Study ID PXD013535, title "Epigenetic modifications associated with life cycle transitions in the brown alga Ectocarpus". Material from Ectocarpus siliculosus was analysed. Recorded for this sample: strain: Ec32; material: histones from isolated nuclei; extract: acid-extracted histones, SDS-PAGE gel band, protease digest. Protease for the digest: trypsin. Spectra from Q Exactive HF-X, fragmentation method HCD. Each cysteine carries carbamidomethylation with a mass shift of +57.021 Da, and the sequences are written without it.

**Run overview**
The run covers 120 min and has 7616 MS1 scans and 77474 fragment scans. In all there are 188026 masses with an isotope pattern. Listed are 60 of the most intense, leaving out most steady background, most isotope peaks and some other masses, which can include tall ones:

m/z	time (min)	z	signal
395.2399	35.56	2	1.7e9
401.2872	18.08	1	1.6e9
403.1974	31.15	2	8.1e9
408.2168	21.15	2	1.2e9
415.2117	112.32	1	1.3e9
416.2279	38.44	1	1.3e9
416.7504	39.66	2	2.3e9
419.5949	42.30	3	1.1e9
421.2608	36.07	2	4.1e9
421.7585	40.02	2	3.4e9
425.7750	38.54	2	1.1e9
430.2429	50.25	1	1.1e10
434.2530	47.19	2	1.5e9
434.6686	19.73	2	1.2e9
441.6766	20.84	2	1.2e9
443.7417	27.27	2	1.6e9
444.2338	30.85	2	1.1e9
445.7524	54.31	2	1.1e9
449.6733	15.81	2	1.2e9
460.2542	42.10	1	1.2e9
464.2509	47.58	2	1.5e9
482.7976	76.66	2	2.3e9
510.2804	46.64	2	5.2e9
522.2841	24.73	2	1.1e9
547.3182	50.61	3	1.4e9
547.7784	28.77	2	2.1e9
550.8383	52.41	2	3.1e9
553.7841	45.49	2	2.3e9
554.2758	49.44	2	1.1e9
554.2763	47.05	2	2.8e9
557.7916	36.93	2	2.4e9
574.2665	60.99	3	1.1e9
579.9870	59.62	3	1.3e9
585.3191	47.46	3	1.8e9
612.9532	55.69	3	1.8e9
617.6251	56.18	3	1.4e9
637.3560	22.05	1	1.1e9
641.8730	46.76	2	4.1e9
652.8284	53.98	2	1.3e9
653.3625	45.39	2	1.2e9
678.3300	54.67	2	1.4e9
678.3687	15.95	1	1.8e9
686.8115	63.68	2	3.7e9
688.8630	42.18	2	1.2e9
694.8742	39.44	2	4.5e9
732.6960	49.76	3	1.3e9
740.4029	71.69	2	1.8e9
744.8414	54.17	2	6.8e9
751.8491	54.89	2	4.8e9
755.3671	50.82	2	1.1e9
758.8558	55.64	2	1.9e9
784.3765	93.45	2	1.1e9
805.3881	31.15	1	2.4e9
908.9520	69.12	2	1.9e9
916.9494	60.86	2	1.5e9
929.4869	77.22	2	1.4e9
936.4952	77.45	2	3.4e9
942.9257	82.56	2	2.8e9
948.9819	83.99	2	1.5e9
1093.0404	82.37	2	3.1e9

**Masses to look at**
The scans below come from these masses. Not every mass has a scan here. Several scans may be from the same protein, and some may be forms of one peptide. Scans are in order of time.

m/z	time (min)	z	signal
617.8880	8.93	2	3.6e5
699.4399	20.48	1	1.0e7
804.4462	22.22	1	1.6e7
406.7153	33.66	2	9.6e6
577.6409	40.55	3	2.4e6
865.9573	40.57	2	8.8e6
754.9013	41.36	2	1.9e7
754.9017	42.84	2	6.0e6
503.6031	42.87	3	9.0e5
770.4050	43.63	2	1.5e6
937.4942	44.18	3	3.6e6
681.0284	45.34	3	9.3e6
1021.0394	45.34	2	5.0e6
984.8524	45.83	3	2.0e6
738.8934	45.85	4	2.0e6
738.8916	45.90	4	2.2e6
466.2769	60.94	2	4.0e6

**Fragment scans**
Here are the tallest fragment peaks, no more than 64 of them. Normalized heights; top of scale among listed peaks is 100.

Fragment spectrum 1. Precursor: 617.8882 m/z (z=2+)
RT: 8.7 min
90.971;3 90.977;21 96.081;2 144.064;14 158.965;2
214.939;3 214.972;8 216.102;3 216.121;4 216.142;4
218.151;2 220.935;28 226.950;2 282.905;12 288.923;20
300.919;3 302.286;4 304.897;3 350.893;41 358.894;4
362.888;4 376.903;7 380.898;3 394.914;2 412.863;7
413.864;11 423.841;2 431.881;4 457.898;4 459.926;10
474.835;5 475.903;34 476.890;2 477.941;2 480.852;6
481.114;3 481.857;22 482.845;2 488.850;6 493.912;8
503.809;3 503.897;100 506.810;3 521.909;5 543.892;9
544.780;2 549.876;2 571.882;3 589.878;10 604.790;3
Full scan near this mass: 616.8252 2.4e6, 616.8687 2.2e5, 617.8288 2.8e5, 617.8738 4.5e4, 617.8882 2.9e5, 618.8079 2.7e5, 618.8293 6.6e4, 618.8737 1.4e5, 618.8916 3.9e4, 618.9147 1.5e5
Possible peptides: no confident match

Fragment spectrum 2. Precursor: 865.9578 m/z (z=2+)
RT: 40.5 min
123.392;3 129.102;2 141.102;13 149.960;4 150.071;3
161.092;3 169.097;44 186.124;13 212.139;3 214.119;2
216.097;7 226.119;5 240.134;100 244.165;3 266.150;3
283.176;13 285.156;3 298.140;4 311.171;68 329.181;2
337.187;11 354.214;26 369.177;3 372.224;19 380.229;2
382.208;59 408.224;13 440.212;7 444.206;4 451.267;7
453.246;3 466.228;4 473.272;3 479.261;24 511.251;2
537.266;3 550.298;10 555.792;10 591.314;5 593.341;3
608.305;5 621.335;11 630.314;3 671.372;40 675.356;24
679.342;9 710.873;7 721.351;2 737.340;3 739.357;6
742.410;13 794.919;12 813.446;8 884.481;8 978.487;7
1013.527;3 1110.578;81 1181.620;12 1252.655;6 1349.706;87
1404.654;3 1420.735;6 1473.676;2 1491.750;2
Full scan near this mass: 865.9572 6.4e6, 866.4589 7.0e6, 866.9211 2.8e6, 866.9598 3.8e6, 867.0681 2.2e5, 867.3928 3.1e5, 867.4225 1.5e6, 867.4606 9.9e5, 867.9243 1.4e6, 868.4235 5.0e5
Possible peptides: {"AAPAAPAAPEAAAPTTPQK": "99%"}
Peaks accounted for:
m/z 372.224: y3
m/z 473.272: y4
m/z 671.372: y6
m/z 742.410: y7
m/z 813.446: y8
m/z 884.481: y9
m/z 1013.527: y10
m/z 1110.578: y11
m/z 555.792: y11++
m/z 1181.620: y12
m/z 591.314: y12++
m/z 1252.655: y13
m/z 1349.706: y14
m/z 675.356: y14++
m/z 1420.735: y15
m/z 710.873: y15++
m/z 794.919: y17++
m/z 240.134: b3
m/z 311.171: b4
m/z 382.208: b5
m/z 479.261: b6
m/z 550.298: b7
m/z 621.335: b8
m/z 129.102: y1-H2O
m/z 354.214: y3-H2O
m/z 212.139: a3
m/z 283.176: a4
m/z 451.267: a6
m/z 593.341: a8
m/z 141.102: AP-CO internal
m/z 169.097: AP internal
m/z 214.119: AAA internal
m/z 226.119: PQ internal
m/z 298.140: APE internal
m/z 337.187: PAAP internal
m/z 369.177: AAPE internal
m/z 408.224: PAAPA internal
m/z 440.212: PEAAA internal
m/z 466.228: PAAPE internal
m/z 537.266: PAAPEA internal

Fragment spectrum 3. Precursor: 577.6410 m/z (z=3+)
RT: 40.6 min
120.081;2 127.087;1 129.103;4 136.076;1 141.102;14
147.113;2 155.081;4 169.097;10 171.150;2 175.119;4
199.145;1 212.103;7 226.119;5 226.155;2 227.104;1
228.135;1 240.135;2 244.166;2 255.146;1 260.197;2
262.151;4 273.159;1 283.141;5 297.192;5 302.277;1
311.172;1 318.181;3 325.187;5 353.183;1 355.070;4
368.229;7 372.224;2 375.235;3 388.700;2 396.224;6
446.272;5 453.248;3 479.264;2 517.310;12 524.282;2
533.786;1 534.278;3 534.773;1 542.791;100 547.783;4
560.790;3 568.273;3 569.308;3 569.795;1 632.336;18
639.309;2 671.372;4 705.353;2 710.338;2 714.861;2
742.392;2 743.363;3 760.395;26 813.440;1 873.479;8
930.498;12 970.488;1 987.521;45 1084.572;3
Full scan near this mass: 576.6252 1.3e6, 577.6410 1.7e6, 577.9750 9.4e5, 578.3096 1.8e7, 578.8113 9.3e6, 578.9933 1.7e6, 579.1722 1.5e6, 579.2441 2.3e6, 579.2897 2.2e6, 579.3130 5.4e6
The same neutral mass as scan 2, in a different charge state and at about the same time. Shared peaks include scan 2's b3, b4, b6, y3, y6 and y8.
Possible peptides: {"AAPAAPAAPEAAAPTTPQK": "55%"}
Peaks accounted for:
m/z 147.113: y1
m/z 372.224: y3
m/z 671.372: y6
m/z 813.440: y8
m/z 240.135: b3
m/z 311.172: b4
m/z 479.264: b6
m/z 129.103: y1-H2O
m/z 228.135: y4-H2O++

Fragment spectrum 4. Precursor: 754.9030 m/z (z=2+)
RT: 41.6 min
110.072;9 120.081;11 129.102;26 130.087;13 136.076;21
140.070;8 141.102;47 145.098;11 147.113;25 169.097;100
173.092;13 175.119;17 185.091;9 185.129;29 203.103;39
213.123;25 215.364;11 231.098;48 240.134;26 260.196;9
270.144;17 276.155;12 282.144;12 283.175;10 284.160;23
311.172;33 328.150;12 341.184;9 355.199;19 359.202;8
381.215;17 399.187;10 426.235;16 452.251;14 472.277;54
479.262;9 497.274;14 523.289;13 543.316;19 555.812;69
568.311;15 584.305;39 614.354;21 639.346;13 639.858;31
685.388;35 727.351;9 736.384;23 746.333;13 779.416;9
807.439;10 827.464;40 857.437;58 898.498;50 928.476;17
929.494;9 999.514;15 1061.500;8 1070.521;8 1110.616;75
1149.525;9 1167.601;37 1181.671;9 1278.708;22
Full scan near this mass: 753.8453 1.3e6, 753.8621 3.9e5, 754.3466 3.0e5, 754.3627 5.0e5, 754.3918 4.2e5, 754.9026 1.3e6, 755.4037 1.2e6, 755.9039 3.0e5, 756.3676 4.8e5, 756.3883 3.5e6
Possible peptides: {"TEPAP(+15.99)VAAAAAAPVEK": "75%"}
Peaks accounted for:
m/z 147.113: y1
m/z 276.155: y2
m/z 472.277: y4
m/z 543.316: y5
m/z 614.354: y6
m/z 685.388: y7
m/z 827.464: y9
m/z 898.498: y10
m/z 1110.616: y12
m/z 555.812: y12++
m/z 1278.708: y14
m/z 639.858: y14++
m/z 231.098: b2
m/z 328.150: b3
m/z 399.187: b4
m/z 129.102: y1-H2O
m/z 130.087: y1-NH3
m/z 203.103: a2
m/z 240.134: AAP internal
m/z 282.144: PAP(+15.99) internal
m/z 284.160: AP(+15.99)V internal
m/z 311.172: AAAP internal
m/z 355.199: AP(+15.99)VA internal
m/z 381.215: PAP(+15.99)V internal
m/z 426.235: P(+15.99)VAAA internal
m/z 452.251: PAP(+15.99)VA internal
m/z 497.274: P(+15.99)VAAAA internal
m/z 523.289: PAP(+15.99)VAA internal

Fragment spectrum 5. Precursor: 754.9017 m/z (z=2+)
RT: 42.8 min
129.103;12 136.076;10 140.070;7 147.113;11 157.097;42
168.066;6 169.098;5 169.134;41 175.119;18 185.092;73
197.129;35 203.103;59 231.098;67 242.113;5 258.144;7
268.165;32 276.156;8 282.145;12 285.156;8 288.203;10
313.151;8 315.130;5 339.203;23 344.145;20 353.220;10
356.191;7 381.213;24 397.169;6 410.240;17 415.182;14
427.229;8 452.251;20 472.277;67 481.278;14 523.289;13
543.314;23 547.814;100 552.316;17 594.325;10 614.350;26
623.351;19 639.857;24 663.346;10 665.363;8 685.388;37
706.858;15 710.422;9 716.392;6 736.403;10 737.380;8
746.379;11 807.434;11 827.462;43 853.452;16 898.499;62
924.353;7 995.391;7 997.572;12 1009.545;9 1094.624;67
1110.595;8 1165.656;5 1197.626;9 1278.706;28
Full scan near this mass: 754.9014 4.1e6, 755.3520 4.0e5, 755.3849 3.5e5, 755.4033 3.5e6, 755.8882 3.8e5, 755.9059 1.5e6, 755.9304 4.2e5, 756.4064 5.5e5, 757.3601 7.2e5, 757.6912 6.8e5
Possible peptides: {"TEP(+15.99)APVAAAAAAPVEK": "90%"}
Peaks accounted for:
m/z 147.113: y1
m/z 276.156: y2
m/z 472.277: y4
m/z 543.314: y5
m/z 614.350: y6
m/z 685.388: y7
m/z 827.462: y9
m/z 898.499: y10
m/z 997.572: y11
m/z 1094.624: y12
m/z 547.814: y12++
m/z 1165.656: y13
m/z 1278.706: y14
m/z 639.857: y14++
m/z 231.098: b2
m/z 344.145: b3
m/z 415.182: b4
m/z 129.103: y1-H2O
m/z 258.144: y2-H2O
m/z 397.169: b4-H2O
m/z 203.103: a2
m/z 157.097: P(+15.99)A-CO internal
m/z 169.098: AP internal
m/z 169.134: PV-CO internal
m/z 185.092: P(+15.99)A internal
m/z 197.129: PV internal
m/z 268.165: APV internal
m/z 282.145: P(+15.99)AP internal
m/z 285.156: AAAA internal
m/z 339.203: APVA internal
m/z 381.213: P(+15.99)APV internal
m/z 410.240: PVAAA internal
m/z 452.251: P(+15.99)APVA internal
m/z 481.278: PVAAAA internal
m/z 523.289: P(+15.99)APVAA internal

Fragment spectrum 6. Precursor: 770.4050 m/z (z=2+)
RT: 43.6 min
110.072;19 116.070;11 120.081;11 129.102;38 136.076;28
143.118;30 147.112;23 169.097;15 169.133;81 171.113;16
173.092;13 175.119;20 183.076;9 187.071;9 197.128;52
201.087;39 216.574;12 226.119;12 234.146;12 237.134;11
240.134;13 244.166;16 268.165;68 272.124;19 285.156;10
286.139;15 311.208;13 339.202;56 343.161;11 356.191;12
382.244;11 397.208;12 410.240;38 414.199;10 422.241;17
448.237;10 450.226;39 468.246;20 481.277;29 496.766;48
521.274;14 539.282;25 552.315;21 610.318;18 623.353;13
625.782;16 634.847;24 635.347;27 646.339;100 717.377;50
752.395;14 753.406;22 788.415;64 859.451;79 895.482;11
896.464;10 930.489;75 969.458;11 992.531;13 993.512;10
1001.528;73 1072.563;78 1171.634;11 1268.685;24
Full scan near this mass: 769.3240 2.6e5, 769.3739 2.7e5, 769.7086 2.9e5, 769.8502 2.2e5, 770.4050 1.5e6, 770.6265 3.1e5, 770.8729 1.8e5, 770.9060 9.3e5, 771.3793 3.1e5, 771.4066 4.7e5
Possible peptides: {"EAAPVAAAAAAPVSESK": "99%"}
Peaks accounted for:
m/z 147.112: y1
m/z 234.146: y2
m/z 646.339: y6
m/z 717.377: y7
m/z 788.415: y8
m/z 859.451: y9
m/z 930.489: y10
m/z 1001.528: y11
m/z 1072.563: y12
m/z 1171.634: y13
m/z 1268.685: y14
m/z 634.847: y14++
m/z 201.087: b2
m/z 272.124: b3
m/z 468.246: b5
m/z 539.282: b6
m/z 610.318: b7
m/z 752.395: b9
m/z 129.102: y1-H2O
m/z 183.076: b2-H2O
m/z 521.274: b6-H2O
m/z 173.092: a2
m/z 143.118: VA-CO internal
m/z 169.097: AP internal
m/z 169.133: PV-CO internal
m/z 171.113: VA internal
m/z 197.128: PV internal
m/z 240.134: AAP internal
m/z 268.165: APV internal
m/z 285.156: AAAA internal
m/z 339.202: AAPV internal
m/z 410.240: PVAAA internal
m/z 481.277: PVAAAA internal
m/z 635.347: y14++ M+1

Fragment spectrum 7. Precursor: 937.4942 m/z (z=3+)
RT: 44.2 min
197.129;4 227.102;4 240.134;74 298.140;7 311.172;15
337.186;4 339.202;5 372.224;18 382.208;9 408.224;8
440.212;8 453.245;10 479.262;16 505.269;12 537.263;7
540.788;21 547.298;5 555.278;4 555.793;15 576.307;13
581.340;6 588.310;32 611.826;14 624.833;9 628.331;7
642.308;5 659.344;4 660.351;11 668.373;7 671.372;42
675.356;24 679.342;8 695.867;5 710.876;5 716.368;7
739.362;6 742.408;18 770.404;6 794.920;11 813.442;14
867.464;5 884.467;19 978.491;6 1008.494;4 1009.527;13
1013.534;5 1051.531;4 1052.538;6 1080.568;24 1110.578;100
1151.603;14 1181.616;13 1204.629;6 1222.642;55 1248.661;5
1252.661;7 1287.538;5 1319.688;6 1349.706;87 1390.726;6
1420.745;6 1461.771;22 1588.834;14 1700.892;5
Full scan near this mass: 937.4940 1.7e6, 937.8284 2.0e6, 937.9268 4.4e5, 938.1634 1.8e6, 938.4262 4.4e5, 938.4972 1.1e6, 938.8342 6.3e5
Against scan 2, the neutral mass is about 1079.56 Da heavier. Shared peaks include that scan's y11++, y12, y13, y14, y14++, y15, y15++ and y17++. Shifted by that mass: scan 2's b4 to 1390.726 (b16 here), b5 to 1461.771 (b17 here), b8 to 1700.892 (b20 here).
Possible peptides: {"AAPVSESKPAAAAAPAAPAAPEAAAPTTPQK": "99%"}
Peaks accounted for:
m/z 372.224: y3
m/z 671.372: y6
m/z 742.408: y7
m/z 813.442: y8
m/z 1013.534: y10
m/z 1110.578: y11
m/z 555.793: y11++
m/z 1181.616: y12
m/z 1252.661: y13
m/z 1349.706: y14
m/z 675.356: y14++
m/z 1420.745: y15
m/z 710.876: y15++
m/z 1588.834: y17
m/z 794.920: y17++
m/z 240.134: b3
m/z 339.202: b4
m/z 555.278: b6
m/z 642.308: b7
m/z 770.404: b8
m/z 867.464: b9
m/z 1009.527: b11
m/z 505.269: b11++
m/z 1080.568: b12
m/z 540.788: b12++
m/z 1151.603: b13
m/z 576.307: b13++
m/z 1222.642: b14
m/z 611.826: b14++
m/z 1319.688: b15
m/z 660.351: b15++
m/z 1390.726: b16
m/z 695.867: b16++
m/z 1461.771: b17
m/z 1700.892: b20
m/z 408.224: b5-H2O
m/z 537.263: b6-H2O
m/z 1204.629: b14-H2O
m/z 197.129: PV internal
m/z 227.102: PE internal
m/z 298.140: APE internal
m/z 311.172: PAAA internal
m/z 337.186: PAAP internal
m/z 382.208: PAAAA internal
m/z 440.212: PEAAA internal
m/z 453.245: PAAAAA internal
m/z 479.262: PAAPAA internal
m/z 628.331: PVSESK internal

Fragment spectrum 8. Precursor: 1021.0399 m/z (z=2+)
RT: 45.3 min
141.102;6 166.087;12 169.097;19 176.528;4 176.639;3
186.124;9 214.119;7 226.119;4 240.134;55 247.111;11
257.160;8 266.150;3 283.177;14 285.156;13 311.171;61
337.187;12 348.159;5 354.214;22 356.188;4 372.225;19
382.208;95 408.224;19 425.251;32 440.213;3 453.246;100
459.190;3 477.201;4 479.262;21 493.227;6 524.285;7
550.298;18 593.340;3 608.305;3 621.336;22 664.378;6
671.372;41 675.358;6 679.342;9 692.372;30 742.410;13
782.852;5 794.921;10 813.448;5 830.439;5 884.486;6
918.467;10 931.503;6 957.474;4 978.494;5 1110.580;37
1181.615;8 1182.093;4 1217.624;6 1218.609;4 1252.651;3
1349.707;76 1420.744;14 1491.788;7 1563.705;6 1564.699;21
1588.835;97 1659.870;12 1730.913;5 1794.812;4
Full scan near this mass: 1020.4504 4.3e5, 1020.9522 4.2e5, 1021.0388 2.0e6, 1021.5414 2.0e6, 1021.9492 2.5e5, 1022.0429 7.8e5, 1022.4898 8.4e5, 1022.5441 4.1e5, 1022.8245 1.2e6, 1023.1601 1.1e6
Against scan 2, this peptide measures about 310.16 Da heavier. Shared peaks include scan 2's y9, y11, y12, y13, y14, y14++, y15 and y17++. Shifted by that mass: scan 2's b3 to 550.298 (b7 here), b4 to 621.336 (b8 here), b5 to 692.372 (b9 here), b8 to 931.503 (b12 here).
Possible peptides: {"PAAAAAPAAPAAPEAAAPTTPQK": "99%"}
Peaks accounted for:
m/z 372.225: y3
m/z 671.372: y6
m/z 742.410: y7
m/z 813.448: y8
m/z 884.486: y9
m/z 1110.580: y11
m/z 1181.615: y12
m/z 1252.651: y13
m/z 1349.707: y14
m/z 675.358: y14++
m/z 1420.744: y15
m/z 1491.788: y16
m/z 1588.835: y17
m/z 794.921: y17++
m/z 1659.870: y18
m/z 830.439: y18++
m/z 1730.913: y19
m/z 169.097: b2
m/z 240.134: b3
m/z 311.171: b4
m/z 382.208: b5
m/z 453.246: b6
m/z 550.298: b7
m/z 621.336: b8
m/z 692.372: b9
m/z 931.503: b12
m/z 257.160: y2-H2O
m/z 354.214: y3-H2O
m/z 141.102: a2
m/z 283.177: a4
m/z 425.251: a6
m/z 593.340: a8
m/z 664.378: a9
m/z 214.119: AAA internal
m/z 226.119: PQ internal
m/z 285.156: AAAA internal
m/z 337.187: PAAP internal
m/z 408.224: PAAPA internal
m/z 440.213: PEAAA internal
m/z 479.262: PAAPAA internal

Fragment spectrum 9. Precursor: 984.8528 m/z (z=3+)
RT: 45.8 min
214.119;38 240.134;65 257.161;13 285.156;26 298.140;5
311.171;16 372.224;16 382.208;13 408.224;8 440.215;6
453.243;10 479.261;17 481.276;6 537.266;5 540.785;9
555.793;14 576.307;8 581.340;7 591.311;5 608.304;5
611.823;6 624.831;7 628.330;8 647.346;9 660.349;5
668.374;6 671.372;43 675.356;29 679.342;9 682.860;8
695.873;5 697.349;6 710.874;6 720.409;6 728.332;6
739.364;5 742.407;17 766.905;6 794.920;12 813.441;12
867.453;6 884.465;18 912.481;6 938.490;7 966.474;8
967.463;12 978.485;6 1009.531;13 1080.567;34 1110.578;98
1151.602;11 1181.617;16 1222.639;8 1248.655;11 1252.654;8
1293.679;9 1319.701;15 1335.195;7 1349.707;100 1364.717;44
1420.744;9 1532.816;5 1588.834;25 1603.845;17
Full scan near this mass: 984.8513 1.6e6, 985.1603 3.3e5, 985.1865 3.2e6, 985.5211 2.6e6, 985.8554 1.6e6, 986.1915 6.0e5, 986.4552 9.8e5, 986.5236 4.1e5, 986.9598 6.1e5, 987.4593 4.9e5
Relative to scan 7, the neutral mass is about 142.08 Da heavier. Shared peaks include scan 7's y12, y13, y14, y14++, y15, y15++, y17 and y17++. Shifted by that mass: scan 7's b3 to 382.208 (b5 here), b4 to 481.276 (b6 here), b6 to 697.349 (b8 here), b8 to 912.481 (b10 here), b9 to 1009.531 (b11 here).
Possible peptides: {"AAAAPVSESKPAAAAAPAAPAAPEAAAPTTPQK": "99%"}
Peaks accounted for:
m/z 372.224: y3
m/z 671.372: y6
m/z 742.407: y7
m/z 813.441: y8
m/z 1110.578: y11
m/z 555.793: y11++
m/z 1181.617: y12
m/z 591.311: y12++
m/z 1252.654: y13
m/z 1349.707: y14
m/z 675.356: y14++
m/z 1420.744: y15
m/z 710.874: y15++
m/z 1588.834: y17
m/z 794.920: y17++
m/z 214.119: b3
m/z 285.156: b4
m/z 382.208: b5
m/z 481.276: b6
m/z 697.349: b8
m/z 912.481: b10
m/z 1009.531: b11
m/z 1080.567: b12
m/z 540.785: b12++
m/z 1151.602: b13
m/z 576.307: b13++
m/z 1222.639: b14
m/z 611.823: b14++
m/z 1293.679: b15
m/z 647.346: b15++
m/z 1364.717: b16
m/z 682.860: b16++
m/z 1532.816: b18
m/z 766.905: b18++
m/z 1603.845: b19
m/z 257.161: y2-H2O
m/z 867.453: y9-NH3
m/z 679.342: b8-H2O
m/z 240.134: AAP internal
m/z 298.140: APE internal
m/z 311.171: AAAP internal
m/z 408.224: PAAPA internal
m/z 440.215: PEAAA internal
m/z 453.243: PAAAAA internal
m/z 479.261: PAAPAA internal
m/z 537.266: PAAPEA internal
m/z 628.330: PVSESK internal

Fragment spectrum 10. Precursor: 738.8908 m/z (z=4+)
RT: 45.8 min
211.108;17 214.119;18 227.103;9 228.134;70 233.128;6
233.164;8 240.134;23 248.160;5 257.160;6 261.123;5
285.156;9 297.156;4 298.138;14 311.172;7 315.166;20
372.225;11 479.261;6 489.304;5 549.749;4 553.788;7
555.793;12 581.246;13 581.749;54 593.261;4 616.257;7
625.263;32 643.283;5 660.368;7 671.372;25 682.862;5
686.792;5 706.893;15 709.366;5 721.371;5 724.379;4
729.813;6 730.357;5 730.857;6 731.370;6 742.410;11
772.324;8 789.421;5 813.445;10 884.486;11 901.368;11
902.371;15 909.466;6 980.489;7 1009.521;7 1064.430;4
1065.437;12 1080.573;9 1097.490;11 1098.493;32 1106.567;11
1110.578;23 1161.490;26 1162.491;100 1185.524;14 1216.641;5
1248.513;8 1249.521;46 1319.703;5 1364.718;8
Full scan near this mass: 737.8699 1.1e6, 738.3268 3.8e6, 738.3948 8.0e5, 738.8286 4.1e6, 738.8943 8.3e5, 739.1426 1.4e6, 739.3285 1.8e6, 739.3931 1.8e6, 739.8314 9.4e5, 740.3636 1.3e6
Same neutral mass as scan 9, at another charge and at about the same time. Recurring here: scan 9's b16, b16++, y3, y6, y7, y8, y11 and y11++.
Possible peptides: {"AAAAPVSESKPAAAAAPAAPAAPEAAAPTTPQK": "90%"}
Peaks accounted for:
m/z 372.225: y3
m/z 671.372: y6
m/z 742.410: y7
m/z 813.445: y8
m/z 884.486: y9
m/z 1110.578: y11
m/z 555.793: y11++
m/z 214.119: b3
m/z 285.156: b4
m/z 1080.573: b12
m/z 1364.718: b16
m/z 682.862: b16++
m/z 257.160: y2-H2O
m/z 228.134: y4-H2O++
m/z 240.134: AAP internal
m/z 298.138: APE internal
m/z 311.172: AAAP internal
m/z 479.261: PAAPAA internal

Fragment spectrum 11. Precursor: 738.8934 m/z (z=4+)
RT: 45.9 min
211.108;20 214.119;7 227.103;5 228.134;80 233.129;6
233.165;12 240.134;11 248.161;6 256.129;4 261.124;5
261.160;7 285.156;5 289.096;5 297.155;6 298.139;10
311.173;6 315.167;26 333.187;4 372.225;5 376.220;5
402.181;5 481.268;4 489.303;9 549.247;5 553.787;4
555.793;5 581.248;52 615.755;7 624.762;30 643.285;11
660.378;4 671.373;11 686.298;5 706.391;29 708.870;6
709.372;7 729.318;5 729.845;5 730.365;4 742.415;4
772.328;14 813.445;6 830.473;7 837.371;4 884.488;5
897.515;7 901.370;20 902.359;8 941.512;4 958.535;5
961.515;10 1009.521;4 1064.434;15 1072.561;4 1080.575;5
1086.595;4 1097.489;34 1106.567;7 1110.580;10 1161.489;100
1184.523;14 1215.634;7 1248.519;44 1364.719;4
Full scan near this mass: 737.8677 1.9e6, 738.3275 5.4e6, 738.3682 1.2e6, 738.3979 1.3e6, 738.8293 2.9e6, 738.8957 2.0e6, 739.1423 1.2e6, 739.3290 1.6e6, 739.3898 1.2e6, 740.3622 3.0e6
Same neutral mass as scan 9, at another charge and at about the same time. The peaks in common include scan 9's b12, b16, y3, y6, y7, y8, y11 and y11++.
Possible peptides: {"AAAAPVSESKPAAAAAPAAPAAPEAAAPTTPQK": "90%"}
Peaks accounted for:
m/z 372.225: y3
m/z 671.373: y6
m/z 742.415: y7
m/z 813.445: y8
m/z 884.488: y9
m/z 1110.580: y11
m/z 555.793: y11++
m/z 214.119: b3
m/z 285.156: b4
m/z 1009.521: b11
m/z 1080.575: b12
m/z 1364.719: b16
m/z 228.134: y4-H2O++
m/z 961.515: b23-H2O++
m/z 240.134: AAP internal
m/z 298.139: APE internal
m/z 311.173: AAAP internal

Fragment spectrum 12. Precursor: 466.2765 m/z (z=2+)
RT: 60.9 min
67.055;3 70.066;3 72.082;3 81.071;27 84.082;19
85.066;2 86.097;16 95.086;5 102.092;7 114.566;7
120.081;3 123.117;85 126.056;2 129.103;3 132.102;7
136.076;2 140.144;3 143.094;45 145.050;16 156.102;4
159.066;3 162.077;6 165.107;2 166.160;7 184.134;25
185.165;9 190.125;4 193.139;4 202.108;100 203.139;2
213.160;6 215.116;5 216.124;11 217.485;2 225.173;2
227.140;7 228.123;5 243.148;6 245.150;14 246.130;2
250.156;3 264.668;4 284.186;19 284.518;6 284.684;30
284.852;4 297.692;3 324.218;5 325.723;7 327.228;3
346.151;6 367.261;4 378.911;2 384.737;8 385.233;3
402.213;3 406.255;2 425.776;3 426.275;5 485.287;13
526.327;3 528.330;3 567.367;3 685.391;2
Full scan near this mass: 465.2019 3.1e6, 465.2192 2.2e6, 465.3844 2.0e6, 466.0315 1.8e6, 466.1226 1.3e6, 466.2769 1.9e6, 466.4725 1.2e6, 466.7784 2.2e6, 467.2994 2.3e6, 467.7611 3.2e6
Possible peptides: unassigned

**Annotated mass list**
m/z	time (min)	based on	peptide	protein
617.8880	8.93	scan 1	unassigned	-
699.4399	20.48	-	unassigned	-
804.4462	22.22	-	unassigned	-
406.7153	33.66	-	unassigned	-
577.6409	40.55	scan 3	AAPAAPAAPEAAAPTTPQK (uncertain)	Uncharacterized protein (D7FWQ9), if the peptide is right
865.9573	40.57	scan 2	AAPAAPAAPEAAAPTTPQK	Uncharacterized protein (D7FWQ9)
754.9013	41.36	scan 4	TEPAP(+15.99)VAAAAAAPVEK (uncertain)	Uncharacterized protein (D7FWQ9), if the peptide is right
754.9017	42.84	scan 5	TEP(+15.99)APVAAAAAAPVEK	Uncharacterized protein (D7FWQ9)
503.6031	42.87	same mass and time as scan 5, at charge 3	TEP(+15.99)APVAAAAAAPVEK	Uncharacterized protein (D7FWQ9)
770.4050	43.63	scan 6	EAAPVAAAAAAPVSESK	Uncharacterized protein (D7FWQ9)
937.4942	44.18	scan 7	AAPVSESKPAAAAAPAAPAAPEAAAPTTPQK	Uncharacterized protein (D7FWQ9)
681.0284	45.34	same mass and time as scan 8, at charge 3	PAAAAAPAAPAAPEAAAPTTPQK	Uncharacterized protein (D7FWQ9)
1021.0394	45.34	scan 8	PAAAAAPAAPAAPEAAAPTTPQK	Uncharacterized protein (D7FWQ9)
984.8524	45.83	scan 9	AAAAPVSESKPAAAAAPAAPAAPEAAAPTTPQK	Uncharacterized protein (D7FWQ9)
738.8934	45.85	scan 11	AAAAPVSESKPAAAAAPAAPAAPEAAAPTTPQK	Uncharacterized protein (D7FWQ9)
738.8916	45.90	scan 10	AAAAPVSESKPAAAAAPAAPAAPEAAAPTTPQK	Uncharacterized protein (D7FWQ9)
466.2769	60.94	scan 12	unassigned	-

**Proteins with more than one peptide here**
- Scans 2, 5, 6, 7, 8, 9, 10 and 11: 6 peptides of Uncharacterized protein (Esi_0311_0009, D7FWQ9). These scans cover residues 164-179 and 195-234 of its 250 residues. Scans 3 and 4 may belong here too.